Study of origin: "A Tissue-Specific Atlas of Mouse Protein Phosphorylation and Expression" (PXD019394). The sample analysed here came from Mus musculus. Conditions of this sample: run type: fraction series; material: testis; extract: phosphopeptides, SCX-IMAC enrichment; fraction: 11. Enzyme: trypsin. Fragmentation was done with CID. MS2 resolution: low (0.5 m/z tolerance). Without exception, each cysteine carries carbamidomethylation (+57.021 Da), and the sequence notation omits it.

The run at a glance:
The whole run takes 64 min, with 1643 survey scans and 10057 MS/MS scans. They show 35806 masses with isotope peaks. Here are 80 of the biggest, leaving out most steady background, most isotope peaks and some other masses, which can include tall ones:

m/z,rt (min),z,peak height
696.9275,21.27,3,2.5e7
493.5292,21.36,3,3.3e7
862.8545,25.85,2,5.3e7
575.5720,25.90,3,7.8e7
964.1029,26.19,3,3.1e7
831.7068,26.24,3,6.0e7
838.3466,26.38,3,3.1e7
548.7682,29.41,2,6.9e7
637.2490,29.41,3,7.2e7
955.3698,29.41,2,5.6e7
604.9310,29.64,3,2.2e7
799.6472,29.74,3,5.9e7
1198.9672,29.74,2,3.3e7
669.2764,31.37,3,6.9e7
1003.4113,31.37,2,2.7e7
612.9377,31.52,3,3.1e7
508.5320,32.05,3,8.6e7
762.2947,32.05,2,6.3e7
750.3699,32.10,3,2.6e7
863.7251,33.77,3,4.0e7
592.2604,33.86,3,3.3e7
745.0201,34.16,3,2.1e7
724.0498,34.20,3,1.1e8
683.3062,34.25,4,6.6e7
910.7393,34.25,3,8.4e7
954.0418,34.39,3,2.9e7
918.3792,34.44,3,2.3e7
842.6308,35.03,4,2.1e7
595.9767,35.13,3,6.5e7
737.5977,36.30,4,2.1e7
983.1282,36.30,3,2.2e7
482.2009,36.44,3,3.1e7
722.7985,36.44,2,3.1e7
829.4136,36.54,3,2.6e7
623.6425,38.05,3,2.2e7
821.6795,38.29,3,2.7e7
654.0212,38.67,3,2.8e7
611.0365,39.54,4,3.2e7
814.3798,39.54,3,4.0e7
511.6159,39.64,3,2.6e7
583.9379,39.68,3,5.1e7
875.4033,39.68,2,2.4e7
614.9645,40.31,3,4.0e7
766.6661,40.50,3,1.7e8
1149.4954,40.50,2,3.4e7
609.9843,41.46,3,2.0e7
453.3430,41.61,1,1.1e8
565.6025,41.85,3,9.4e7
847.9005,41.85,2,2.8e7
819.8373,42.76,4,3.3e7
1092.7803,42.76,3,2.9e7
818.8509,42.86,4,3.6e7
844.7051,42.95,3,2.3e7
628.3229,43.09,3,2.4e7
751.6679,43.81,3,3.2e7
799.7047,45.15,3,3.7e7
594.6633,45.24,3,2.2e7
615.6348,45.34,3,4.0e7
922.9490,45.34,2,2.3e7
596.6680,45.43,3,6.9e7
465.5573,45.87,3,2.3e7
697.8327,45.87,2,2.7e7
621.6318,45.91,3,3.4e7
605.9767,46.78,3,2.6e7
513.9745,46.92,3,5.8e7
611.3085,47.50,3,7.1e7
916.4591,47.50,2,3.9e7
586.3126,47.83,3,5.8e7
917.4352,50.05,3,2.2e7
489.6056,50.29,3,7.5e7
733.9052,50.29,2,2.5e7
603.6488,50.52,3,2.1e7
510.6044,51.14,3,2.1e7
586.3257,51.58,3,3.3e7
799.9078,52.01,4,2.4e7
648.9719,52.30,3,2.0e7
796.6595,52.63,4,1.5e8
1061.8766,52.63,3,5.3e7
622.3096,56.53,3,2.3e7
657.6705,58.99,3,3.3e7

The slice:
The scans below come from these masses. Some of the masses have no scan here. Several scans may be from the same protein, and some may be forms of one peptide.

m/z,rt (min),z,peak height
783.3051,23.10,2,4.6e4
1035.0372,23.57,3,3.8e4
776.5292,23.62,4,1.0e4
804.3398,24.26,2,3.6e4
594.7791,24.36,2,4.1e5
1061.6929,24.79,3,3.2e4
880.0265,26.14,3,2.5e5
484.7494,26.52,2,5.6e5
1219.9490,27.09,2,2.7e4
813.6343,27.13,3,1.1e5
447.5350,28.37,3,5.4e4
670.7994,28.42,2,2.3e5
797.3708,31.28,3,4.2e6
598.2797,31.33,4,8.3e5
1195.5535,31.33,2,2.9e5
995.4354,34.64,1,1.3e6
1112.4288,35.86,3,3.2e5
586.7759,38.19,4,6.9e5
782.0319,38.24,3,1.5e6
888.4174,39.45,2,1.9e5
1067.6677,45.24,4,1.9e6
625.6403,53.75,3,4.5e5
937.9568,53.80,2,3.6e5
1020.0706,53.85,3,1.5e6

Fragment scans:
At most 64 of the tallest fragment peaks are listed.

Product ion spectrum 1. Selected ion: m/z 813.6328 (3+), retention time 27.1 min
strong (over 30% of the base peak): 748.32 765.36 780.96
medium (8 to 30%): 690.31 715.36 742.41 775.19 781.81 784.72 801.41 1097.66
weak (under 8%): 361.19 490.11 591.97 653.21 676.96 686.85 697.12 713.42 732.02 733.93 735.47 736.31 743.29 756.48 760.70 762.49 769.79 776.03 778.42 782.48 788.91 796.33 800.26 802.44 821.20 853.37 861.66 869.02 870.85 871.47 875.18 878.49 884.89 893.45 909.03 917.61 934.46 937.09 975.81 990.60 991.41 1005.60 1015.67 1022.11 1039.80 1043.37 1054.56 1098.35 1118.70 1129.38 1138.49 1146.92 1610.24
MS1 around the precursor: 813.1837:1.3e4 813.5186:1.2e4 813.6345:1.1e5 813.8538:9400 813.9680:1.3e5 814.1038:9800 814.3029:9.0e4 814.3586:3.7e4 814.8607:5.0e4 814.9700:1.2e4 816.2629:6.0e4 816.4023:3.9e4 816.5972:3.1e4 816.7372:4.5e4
Candidate: EREAANEAGDS(+79.97)S(+79.97)QDEAEEDVK
Chance of being right: 99%
Ions assigned: {"precursor-H3PO4^3": 780.96, "b19^2": 1097.66, "y13^2": 784.72, "y6": 690.31, "y7-H2O": 801.41, "b7": 800.26, "y12^2": 756.48, "y15^2": 884.89, "b8": 871.47, "b18^2": 1039.80, "b10": 1043.37, "b8-H2O": 853.37, "b6-H2O": 653.21, "b16-H3PO4^2": 861.66, "y4": 490.11, "y7-H2O iso1": 802.44, "y8": 934.46, "y3": 361.19}

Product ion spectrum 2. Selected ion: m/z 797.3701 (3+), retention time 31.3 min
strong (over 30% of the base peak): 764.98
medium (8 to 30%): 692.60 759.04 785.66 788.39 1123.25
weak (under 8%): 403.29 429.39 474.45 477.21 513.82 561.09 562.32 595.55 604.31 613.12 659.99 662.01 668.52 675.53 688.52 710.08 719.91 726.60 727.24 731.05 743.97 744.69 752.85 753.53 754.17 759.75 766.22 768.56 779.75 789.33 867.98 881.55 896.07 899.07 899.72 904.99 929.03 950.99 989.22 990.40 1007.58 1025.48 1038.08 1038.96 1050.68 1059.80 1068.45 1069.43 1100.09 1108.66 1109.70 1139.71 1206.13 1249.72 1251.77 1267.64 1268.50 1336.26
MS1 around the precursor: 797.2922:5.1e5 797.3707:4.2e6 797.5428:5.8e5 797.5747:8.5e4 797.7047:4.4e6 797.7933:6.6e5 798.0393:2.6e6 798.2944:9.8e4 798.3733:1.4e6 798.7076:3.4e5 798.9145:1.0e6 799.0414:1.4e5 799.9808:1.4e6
Candidate: DSLPSGPREEAKPAS(+79.97)PSSVQDR
Chance of being right: 98%
Ions assigned: {"precursor-H3PO4^3": 764.98, "y21^3": 759.04, "y19^3": 692.60, "y7": 788.39, "y10": 1123.25, "b15-H3PO4^2": 752.85, "y19^2": 1038.08, "b10": 1068.45, "b12": 1267.64, "b12 iso1": 1268.50, "y12^2": 662.01, "b21^2": 1108.66, "y5": 604.31, "y7 iso1": 789.33, "y8-H3PO4^2": 429.39, "b10 iso1": 1069.43}

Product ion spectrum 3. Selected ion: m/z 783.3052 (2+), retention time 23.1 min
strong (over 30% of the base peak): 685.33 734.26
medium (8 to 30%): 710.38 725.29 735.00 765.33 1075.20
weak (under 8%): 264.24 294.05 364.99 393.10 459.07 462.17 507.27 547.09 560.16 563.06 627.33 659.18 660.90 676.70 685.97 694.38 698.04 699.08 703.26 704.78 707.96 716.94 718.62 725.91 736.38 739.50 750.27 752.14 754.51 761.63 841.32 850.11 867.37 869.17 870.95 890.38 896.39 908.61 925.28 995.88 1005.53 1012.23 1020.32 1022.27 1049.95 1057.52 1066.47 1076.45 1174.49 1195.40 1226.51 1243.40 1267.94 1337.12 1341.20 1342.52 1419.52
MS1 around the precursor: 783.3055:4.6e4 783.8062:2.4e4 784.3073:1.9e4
Candidate: SHS(+79.97)VS(+79.97)PTYREDK
Chance of being right: 65%
Lower-ranked matches: S(+79.97)HSVS(+79.97)PTYREDK, 30%
Localization is not certain.
Ions assigned for the leading candidate: {"precursor-H3PO4^2": 734.26, "y5": 710.38, "y8": 1075.20, "y4": 547.09, "b4-H3PO4": 393.10, "y9": 1174.49, "y7-H2O": 890.38, "y8-H2O": 1057.52, "y10-H3PO4": 1243.40, "b3-H3PO4": 294.05, "b5-H3PO4": 560.16}

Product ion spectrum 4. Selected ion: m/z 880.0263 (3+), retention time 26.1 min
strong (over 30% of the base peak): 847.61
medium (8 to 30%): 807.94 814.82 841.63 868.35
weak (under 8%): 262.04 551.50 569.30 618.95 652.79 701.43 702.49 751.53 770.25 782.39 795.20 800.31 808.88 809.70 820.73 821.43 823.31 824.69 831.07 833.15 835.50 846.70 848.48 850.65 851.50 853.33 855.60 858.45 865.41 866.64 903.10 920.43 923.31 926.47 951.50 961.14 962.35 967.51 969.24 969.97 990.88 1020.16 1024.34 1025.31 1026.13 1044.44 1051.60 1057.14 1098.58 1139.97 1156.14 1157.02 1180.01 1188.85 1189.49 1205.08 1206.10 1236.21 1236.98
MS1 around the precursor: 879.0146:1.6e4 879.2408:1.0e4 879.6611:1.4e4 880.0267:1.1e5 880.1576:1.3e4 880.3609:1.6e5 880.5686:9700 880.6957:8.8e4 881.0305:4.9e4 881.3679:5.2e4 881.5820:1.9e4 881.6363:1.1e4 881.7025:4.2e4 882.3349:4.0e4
Candidate: TKTQEIS(+79.97)RPNS(+79.97)PSEGEGESSDSR
Chance of being right: 85%
Lower-ranked matches: TKTQEIS(+79.97)RPNSPS(+79.97)EGEGESSDSR, 5%
Localization is not certain.
Ions assigned for the leading candidate: {"precursor-H3PO4^3": 847.61, "b7": 868.35, "y15^2": 807.94, "b21-H3PO4^2": 1139.97, "y17-H3PO4^2": 920.43, "y9": 923.31, "y21^2": 1205.08, "b21^2": 1188.85, "y17^2": 969.24, "b21-H2O^2": 1180.01, "b8": 1024.34, "y2": 262.04, "b14^2": 858.45, "b8 iso1": 1025.31}

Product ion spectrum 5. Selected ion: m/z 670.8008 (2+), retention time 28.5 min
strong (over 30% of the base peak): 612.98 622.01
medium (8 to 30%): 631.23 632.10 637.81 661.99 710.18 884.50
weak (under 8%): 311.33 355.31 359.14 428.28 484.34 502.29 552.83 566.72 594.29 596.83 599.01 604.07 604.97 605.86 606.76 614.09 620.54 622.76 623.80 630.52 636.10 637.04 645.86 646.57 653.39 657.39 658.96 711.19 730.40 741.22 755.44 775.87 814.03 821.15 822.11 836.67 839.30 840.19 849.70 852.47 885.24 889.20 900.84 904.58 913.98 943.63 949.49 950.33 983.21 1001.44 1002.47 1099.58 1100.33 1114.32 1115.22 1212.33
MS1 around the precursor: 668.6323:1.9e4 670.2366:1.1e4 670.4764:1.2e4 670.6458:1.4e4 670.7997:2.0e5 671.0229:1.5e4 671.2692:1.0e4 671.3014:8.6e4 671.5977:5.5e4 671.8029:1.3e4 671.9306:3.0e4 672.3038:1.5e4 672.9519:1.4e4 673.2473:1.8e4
Candidate: KLMEEPSS(+79.97)PSR
Chance of being right: 85%
Lower-ranked matches: KLMEEPS(+79.97)SPSR, 10%
Localization is not certain.
Ions assigned for the leading candidate: {"precursor-H3PO4^2": 622.01, "y5": 612.98, "precursor-H2O^2": 661.99, "y6": 710.18, "b5": 631.23, "b8-H3PO4": 884.50, "y3": 359.14, "y7-H2O": 821.15, "y10": 1212.33, "b4": 502.29, "y10^2": 606.76, "y8-H2O": 950.33, "y7-H3PO4": 741.22, "b4-H2O": 484.34, "y7-H2O iso1": 822.11, "y9-H3PO4": 1001.44}

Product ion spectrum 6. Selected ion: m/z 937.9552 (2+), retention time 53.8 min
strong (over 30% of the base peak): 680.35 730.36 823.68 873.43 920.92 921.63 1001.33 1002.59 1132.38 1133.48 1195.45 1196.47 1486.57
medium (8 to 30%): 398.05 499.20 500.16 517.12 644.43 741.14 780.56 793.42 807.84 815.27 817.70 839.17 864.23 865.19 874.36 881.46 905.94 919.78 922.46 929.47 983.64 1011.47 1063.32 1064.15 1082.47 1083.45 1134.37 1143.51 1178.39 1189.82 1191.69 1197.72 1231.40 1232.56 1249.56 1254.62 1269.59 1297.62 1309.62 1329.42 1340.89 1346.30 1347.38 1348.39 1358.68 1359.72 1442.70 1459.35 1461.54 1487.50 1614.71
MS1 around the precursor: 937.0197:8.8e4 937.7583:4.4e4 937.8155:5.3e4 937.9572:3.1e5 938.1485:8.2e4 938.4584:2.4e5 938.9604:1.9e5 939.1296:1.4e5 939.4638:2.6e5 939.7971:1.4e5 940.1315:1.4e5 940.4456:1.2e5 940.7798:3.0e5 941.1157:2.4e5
Candidate: NDSVLDVMHAIYQQNK
Chance of being right: 99%
Ions assigned: {"b11": 1195.45, "y14^2": 823.68, "y5": 680.35, "y8": 1001.33, "y9": 1132.38, "b13": 1486.57, "y12^2": 730.36, "y9 iso1": 1133.48, "b11 iso1": 1196.47, "y11": 1346.30, "y7": 864.23, "b4-H2O": 398.05, "y10": 1231.40, "b10": 1082.47, "y10 iso1": 1232.56, "b12": 1358.68, "b13 iso1": 1487.50, "y11 iso1": 1347.38, "b11-NH3": 1178.39, "y4": 517.12, "b12 iso1": 1359.72, "b9": 1011.47, "y6": 793.42, "b14": 1614.71, "y12": 1459.35, "b10 iso1": 1083.45, "y4-NH3": 500.16, "y11-NH3": 1329.42, "y7 iso1": 865.19, "y4-H2O": 499.20}

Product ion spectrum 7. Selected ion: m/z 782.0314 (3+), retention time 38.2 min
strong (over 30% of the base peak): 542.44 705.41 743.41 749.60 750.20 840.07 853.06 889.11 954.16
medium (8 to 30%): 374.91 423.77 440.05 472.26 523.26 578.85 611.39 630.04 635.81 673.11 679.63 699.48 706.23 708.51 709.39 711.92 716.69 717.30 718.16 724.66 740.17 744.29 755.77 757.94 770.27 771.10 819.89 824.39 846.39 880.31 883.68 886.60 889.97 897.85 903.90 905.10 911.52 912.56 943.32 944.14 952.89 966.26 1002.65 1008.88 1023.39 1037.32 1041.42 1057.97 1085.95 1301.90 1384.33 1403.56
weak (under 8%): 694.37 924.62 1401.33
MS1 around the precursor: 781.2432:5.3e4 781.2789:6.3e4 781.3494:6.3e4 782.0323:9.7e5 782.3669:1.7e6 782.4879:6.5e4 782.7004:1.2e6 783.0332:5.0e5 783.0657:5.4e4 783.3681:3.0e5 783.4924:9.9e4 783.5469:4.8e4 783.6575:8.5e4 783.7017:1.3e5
Candidate: VLQVKPMDMEETPHS(+79.97)PQAAR
Chance of being right: 99%
Ions assigned: {"b13^2": 750.20, "precursor-H3PO4^3": 749.60, "y15^2": 889.11, "b15-H3PO4^2": 853.06, "y5": 542.44, "y15-H3PO4^2 or y14^2": 840.07, "y8^2": 472.26, "y12^2": 717.30, "b19^2": 1085.95, "y8": 943.32, "y7": 846.39, "b8": 911.52, "y16-H3PO4^2": 903.90, "y17^2": 1002.65, "y8 iso1": 944.14, "y7-H3PO4^2": 374.91, "y16^3": 635.81, "y16^2": 952.89, "b8 iso1": 912.56, "y6-H3PO4": 611.39, "b18-H2O^3": 694.37}

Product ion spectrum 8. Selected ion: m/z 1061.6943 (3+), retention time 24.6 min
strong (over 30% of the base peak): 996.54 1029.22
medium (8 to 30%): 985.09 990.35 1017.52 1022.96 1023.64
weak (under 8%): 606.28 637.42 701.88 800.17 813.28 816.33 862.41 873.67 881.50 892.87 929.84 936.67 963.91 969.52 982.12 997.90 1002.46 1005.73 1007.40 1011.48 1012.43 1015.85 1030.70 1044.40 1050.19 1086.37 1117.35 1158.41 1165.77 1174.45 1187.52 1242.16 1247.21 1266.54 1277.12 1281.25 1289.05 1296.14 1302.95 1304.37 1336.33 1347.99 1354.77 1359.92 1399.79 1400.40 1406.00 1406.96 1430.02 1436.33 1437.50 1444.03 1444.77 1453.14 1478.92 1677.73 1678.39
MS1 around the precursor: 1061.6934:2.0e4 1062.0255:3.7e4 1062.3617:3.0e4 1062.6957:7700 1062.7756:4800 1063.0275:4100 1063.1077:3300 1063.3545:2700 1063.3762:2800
Candidate: NYAES(+79.97)DHS(+79.97)EDEDNDNNS(+79.97)ATTEESNKK
Chance of being right: 35%
Lower-ranked matches: NY(+79.97)AES(+79.97)DHSEDEDNDNNS(+79.97)ATTEESNKK, 10%; NYAES(+79.97)DHS(+79.97)EDEDNDNNSATTEES(+79.97)NKK, 10%; NY(+79.97)AESDHS(+79.97)EDEDNDNNS(+79.97)ATTEESNKK, 5%; anything else, 40%
Localization is not certain.
Ions assigned for the leading candidate: {"precursor-H3PO4^3": 1029.22, "y25^3": 1023.64, "y9-NH3": 990.35, "y14^2": 816.33, "y24^3": 969.52, "y18-H3PO4^2": 1011.48, "b11": 1437.50, "b24-H3PO4^2": 1406.00}

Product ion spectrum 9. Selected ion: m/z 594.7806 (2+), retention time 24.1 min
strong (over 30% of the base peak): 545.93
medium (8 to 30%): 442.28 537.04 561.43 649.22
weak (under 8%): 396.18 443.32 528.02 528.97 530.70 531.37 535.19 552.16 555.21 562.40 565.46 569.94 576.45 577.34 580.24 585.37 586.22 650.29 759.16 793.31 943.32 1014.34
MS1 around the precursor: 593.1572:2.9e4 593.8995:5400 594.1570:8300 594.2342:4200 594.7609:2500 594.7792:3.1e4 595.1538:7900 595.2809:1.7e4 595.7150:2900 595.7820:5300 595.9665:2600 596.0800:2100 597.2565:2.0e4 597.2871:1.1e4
Candidate: (-17.03)-QQRPSS(+79.97)PVAR
Chance of being right: 90%
Lower-ranked matches: (-17.03)-QQRPS(+79.97)SPVAR, 10%
Localization is not certain.
Ions assigned for the leading candidate: {"precursor-H3PO4^2": 545.93, "y4": 442.28, "b6-H3PO4": 649.22, "y7": 793.31, "b3": 396.18, "b6-H3PO4 iso1": 650.29, "y4 iso1": 443.32, "b8": 943.32, "b5": 580.24}

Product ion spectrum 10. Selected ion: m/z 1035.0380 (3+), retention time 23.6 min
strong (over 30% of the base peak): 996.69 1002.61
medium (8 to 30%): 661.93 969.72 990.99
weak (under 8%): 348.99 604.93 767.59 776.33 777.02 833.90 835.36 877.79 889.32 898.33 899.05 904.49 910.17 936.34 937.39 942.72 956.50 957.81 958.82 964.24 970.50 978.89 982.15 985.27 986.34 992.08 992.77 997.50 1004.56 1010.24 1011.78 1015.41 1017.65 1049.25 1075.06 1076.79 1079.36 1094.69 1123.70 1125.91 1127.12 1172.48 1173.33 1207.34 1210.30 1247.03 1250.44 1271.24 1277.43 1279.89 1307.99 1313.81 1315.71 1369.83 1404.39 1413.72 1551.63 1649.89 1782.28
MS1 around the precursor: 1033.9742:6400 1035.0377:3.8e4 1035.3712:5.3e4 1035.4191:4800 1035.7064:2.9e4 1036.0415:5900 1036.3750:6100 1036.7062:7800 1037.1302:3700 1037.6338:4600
Candidate: NYAES(+79.97)DHS(+79.97)EDEDNDNNSATTEESNKK
Chance of being right: 95%
Ions assigned: {"precursor-H3PO4^3": 1002.61, "b16-H2O^2 or b16-NH3^2": 996.69, "y25-H2O^3": 990.99, "y12^2": 661.93, "y8": 936.34, "y16^2": 898.33, "y22^2": 1313.81, "y24-H3PO4^3": 910.17, "y11^2": 604.93, "y20-H3PO4^2": 1123.70, "y24^3": 942.72, "y7": 835.36, "b10-H3PO4": 1210.30, "b16-H3PO4^2": 956.50}

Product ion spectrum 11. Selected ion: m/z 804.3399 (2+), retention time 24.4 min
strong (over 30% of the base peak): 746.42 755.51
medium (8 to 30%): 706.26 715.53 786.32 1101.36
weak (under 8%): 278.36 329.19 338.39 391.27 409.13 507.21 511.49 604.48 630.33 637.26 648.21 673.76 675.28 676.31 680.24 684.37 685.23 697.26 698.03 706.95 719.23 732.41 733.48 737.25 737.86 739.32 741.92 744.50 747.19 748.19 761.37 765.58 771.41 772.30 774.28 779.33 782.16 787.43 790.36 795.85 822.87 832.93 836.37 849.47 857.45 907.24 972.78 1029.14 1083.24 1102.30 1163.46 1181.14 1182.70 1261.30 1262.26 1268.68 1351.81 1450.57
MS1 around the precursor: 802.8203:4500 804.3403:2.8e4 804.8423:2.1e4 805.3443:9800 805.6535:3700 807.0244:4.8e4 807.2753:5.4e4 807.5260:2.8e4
Candidate: THTS(+79.97)PPRAPSS(+79.97)PGR
Chance of being right: 80%
Lower-ranked matches: THTS(+79.97)PPRAPS(+79.97)SPGR, 10%
Localization is not certain.
Ions assigned for the leading candidate: {"precursor-H3PO4^2": 755.51, "y10": 1101.36, "y10 iso1": 1102.30, "b4-H3PO4": 409.13, "y11": 1268.68, "y3": 329.19, "y6": 680.24}

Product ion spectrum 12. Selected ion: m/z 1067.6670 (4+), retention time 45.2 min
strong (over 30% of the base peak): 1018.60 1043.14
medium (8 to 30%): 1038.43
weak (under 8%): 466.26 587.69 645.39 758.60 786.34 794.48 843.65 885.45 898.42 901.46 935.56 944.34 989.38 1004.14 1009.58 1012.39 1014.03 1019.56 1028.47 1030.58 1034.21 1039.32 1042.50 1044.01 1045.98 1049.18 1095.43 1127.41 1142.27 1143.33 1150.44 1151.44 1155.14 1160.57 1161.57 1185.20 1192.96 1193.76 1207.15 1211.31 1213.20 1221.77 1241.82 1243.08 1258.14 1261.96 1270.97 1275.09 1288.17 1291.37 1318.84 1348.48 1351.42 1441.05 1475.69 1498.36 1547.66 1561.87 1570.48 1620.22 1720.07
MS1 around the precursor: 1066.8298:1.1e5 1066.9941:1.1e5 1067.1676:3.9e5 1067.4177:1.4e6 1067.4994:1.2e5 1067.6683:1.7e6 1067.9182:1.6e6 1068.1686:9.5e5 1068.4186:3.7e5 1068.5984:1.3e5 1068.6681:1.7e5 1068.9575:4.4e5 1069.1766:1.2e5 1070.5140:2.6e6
Candidate: SQMLMGHLEDQDEVLHCQFS(+79.97)DNS(+79.97)DDEDSEGQEKPR at M+2
Chance of being right: 75%
Lower-ranked matches: S(+79.97)QMLMGHLEDQDEVLHCQFSDNS(+79.97)DDEDSEGQEKPR at M+2, 10%; SQMLMGHLEDQDEVLHCQFS(+79.97)DNSDDEDS(+79.97)EGQEKPR at M+2, 5%
Localization is not certain.
Ions assigned for the leading candidate: {"precursor-H3PO4^4": 1043.14, "y14-H3PO4^2": 794.48, "y19-H2O^2": 1192.96}

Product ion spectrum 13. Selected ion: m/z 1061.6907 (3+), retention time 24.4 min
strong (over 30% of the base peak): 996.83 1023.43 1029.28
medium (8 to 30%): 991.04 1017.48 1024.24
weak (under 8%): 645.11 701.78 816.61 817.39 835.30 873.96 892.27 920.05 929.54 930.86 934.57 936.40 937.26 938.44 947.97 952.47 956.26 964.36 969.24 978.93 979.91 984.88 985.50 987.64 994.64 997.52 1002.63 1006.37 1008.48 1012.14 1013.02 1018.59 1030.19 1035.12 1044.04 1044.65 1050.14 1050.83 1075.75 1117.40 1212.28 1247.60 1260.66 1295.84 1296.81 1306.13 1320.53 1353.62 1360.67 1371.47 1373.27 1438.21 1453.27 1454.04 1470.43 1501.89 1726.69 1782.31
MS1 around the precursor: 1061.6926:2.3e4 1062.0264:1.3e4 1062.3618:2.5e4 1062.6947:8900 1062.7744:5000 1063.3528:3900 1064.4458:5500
Candidate: NYAES(+79.97)DHS(+79.97)EDEDNDNNS(+79.97)ATTEESNKK
Chance of being right: 45%
Lower-ranked matches: NYAES(+79.97)DHS(+79.97)EDEDNDNNSATTEES(+79.97)NKK, 15%; NYAES(+79.97)DHS(+79.97)EDEDNDNNSAT(+79.97)TEESNKK, 10%; NY(+79.97)AESDHS(+79.97)EDEDNDNNS(+79.97)ATTEESNKK, 5%; anything else, 25%
Localization is not certain.
Ions assigned for the leading candidate: {"precursor-H3PO4^3": 1029.28, "y25^3": 1023.43, "y25-H3PO4^3": 991.04, "y14^2": 816.61, "y8": 936.40, "b5": 645.11, "y7": 835.30, "b18-H3PO4^2": 1075.75, "y20^2": 1212.28, "b25-H3PO4^2": 1470.43, "y24^2": 1453.27, "y8 iso1": 937.26}

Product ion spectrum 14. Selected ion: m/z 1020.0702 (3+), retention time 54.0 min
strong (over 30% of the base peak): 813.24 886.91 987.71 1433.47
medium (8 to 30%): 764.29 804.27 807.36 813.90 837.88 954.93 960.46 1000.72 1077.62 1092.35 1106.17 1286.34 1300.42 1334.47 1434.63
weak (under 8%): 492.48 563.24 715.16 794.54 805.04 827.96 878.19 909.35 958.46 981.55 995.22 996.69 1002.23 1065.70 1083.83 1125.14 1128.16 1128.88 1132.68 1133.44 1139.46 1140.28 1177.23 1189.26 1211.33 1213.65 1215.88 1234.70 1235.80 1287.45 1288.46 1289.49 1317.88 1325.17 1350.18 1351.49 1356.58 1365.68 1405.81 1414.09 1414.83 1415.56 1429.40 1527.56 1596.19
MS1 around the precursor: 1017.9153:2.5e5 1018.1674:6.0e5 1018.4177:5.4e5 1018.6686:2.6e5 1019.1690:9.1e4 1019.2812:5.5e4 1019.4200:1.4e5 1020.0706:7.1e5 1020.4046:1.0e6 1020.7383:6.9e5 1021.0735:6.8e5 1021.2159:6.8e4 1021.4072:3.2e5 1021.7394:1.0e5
Candidate: KVPVQEIDDDFFPS(+79.97)S(+79.97)EEEDEAMEGR
Chance of being right: 99%
Ions assigned: {"precursor-H3PO4^3": 987.71, "y13^2": 813.24, "b12 or b24-H2O^2": 1433.47, "y14^2": 886.91, "y13-H3PO4^2": 764.29, "b11": 1286.34, "y14-H3PO4^2": 837.88, "b18-H3PO4^2": 1077.62, "b22-H3PO4^2": 1300.42, "y15^2": 960.46, "y13-H2O^2": 804.27, "y7": 807.36, "y13-H3PO4": 1527.56, "y19-H3PO4^2": 1140.28, "y18-H3PO4^2": 1083.83, "y21^2": 1317.88, "b11 iso1": 1287.45, "b8": 909.35, "b7": 794.54, "b23^2": 1414.09, "y5": 563.24, "y19^2": 1189.26, "b12-H2O": 1415.56, "b10": 1139.46}

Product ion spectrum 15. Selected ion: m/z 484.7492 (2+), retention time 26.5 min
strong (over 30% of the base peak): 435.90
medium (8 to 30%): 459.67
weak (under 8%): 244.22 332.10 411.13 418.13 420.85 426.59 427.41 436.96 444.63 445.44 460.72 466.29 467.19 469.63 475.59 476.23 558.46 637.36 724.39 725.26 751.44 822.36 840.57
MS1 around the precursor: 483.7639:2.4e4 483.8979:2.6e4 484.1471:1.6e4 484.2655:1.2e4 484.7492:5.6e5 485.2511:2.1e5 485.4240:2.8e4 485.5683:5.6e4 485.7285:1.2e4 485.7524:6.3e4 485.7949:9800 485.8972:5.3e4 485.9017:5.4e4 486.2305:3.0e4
Candidate: RSS(+79.97)LLNAK
Chance of being right: 80%
Lower-ranked matches: RS(+79.97)SLLNAK, 10%
Localization is not certain.
Ions assigned for the leading candidate: {"precursor-H3PO4^2": 435.90, "b4-H3PO4": 426.59, "b5": 637.36, "b7-H3PO4": 724.39}

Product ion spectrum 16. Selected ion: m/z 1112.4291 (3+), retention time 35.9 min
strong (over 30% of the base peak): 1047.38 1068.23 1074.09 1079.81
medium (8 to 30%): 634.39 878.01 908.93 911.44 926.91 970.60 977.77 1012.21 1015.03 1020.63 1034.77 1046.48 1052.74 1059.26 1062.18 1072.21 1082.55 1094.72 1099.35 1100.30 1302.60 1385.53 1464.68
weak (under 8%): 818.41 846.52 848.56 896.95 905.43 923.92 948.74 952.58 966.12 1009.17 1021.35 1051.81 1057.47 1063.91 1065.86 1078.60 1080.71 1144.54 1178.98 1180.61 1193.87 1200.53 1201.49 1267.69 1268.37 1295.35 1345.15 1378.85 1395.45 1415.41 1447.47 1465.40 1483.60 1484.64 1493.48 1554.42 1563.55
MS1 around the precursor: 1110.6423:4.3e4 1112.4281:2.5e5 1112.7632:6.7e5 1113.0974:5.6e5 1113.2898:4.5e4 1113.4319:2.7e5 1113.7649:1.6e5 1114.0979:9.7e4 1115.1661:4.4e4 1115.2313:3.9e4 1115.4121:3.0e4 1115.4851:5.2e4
Candidate: HKSGS(+79.97)MEEDVDTSPGGDYYTSPNS(+79.97)PTSSSR
Chance of being right: 25%
Lower-ranked matches: HKS(+79.97)GSMEEDVDTSPGGDYYTSPNS(+79.97)PTSSSR, 25%; HKSGSMEEDVDTS(+79.97)PGGDYYTSPNS(+79.97)PTSSSR, 15%; anything else, 35%
Localization is not certain.
Ions assigned for the leading candidate: {"precursor-H3PO4^3": 1079.81, "b19^2": 1068.23, "y9 or y19-H2O^2": 1012.21, "y17^2": 926.91, "b10-H3PO4 or y10-NH3": 1082.55, "b24-H3PO4^2": 1302.60, "y18^2": 970.60, "y6": 634.39, "b13-H3PO4": 1385.53, "y10": 1099.35, "b18-H2O^2": 977.77, "y20^2": 1078.60, "b10": 1180.61, "b17^2": 905.43, "b11": 1295.35, "b13": 1483.60, "y11": 1200.53, "b14-NH3": 1563.55, "y11 iso1": 1201.49, "b13 iso1": 1484.64}

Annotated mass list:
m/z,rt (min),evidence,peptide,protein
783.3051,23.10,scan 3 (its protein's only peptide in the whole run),SHS(+79.97)VS(+79.97)PTYREDK (site uncertain),Cep112 (rests on one peptide)
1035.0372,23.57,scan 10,NYAES(+79.97)DHS(+79.97)EDEDNDNNSATTEESNKK,Rere
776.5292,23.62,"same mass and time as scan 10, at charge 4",NYAES(+79.97)DHS(+79.97)EDEDNDNNSATTEESNKK,Rere
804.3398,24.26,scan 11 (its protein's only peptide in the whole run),THTS(+79.97)PPRAPSS(+79.97)PGR (site uncertain),Hepacam (rests on one peptide)
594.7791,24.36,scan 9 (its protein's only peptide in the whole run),(-17.03)-QQRPSS(+79.97)PVAR (site uncertain),Rnf6 (rests on one peptide)
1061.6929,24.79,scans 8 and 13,NYAES(+79.97)DHS(+79.97)EDEDNDNNS(+79.97)ATTEESNKK (only a guess),"Rere, if the peptide is right"
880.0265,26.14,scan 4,TKTQEIS(+79.97)RPNS(+79.97)PSEGEGESSDSR (site uncertain),Rere
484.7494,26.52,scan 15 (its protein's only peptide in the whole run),RSS(+79.97)LLNAK (site uncertain),Rapgef6 (rests on one peptide)
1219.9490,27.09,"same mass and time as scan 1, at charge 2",EREAANEAGDS(+79.97)S(+79.97)QDEAEEDVK,Polr3e
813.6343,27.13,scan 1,EREAANEAGDS(+79.97)S(+79.97)QDEAEEDVK,Polr3e
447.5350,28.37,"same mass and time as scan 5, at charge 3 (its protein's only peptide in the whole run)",KLMEEPSS(+79.97)PSR (site uncertain),Majin (rests on one peptide)
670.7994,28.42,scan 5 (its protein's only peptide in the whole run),KLMEEPSS(+79.97)PSR (site uncertain),Majin (rests on one peptide)
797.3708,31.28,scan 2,DSLPSGPREEAKPAS(+79.97)PSSVQDR,Mia3
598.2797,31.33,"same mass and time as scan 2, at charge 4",DSLPSGPREEAKPAS(+79.97)PSSVQDR,Mia3
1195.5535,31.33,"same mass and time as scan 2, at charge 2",DSLPSGPREEAKPAS(+79.97)PSSVQDR,Mia3
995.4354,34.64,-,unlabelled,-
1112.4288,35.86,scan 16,HKSGS(+79.97)MEEDVDTSPGGDYYTSPNS(+79.97)PTSSSR (only a guess),"Nfic, if the peptide is right"
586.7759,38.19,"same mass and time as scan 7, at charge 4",VLQVKPMDMEETPHS(+79.97)PQAAR,Rbm33
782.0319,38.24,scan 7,VLQVKPMDMEETPHS(+79.97)PQAAR,Rbm33
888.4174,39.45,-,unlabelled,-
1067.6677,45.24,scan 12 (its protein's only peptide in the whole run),SQMLMGHLEDQDEVLHCQFS(+79.97)DNS(+79.97)DDEDSEGQEKPR at M+2 (site uncertain),Kif27 (rests on one peptide)
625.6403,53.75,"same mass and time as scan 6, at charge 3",NDSVLDVMHAIYQQNK,Piwil2
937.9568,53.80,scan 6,NDSVLDVMHAIYQQNK,Piwil2
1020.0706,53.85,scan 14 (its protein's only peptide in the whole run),KVPVQEIDDDFFPS(+79.97)S(+79.97)EEEDEAMEGR,Ercc6 (rests on one peptide)

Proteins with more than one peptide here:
- Scans 4 and 10: 2 peptides of Arginine-glutamic acid dipeptide repeats protein (Rere, Q80TZ9). These scans cover residues 49-74 and 669-691 of its 1558 residues. Scans 8 and 13 may belong here too.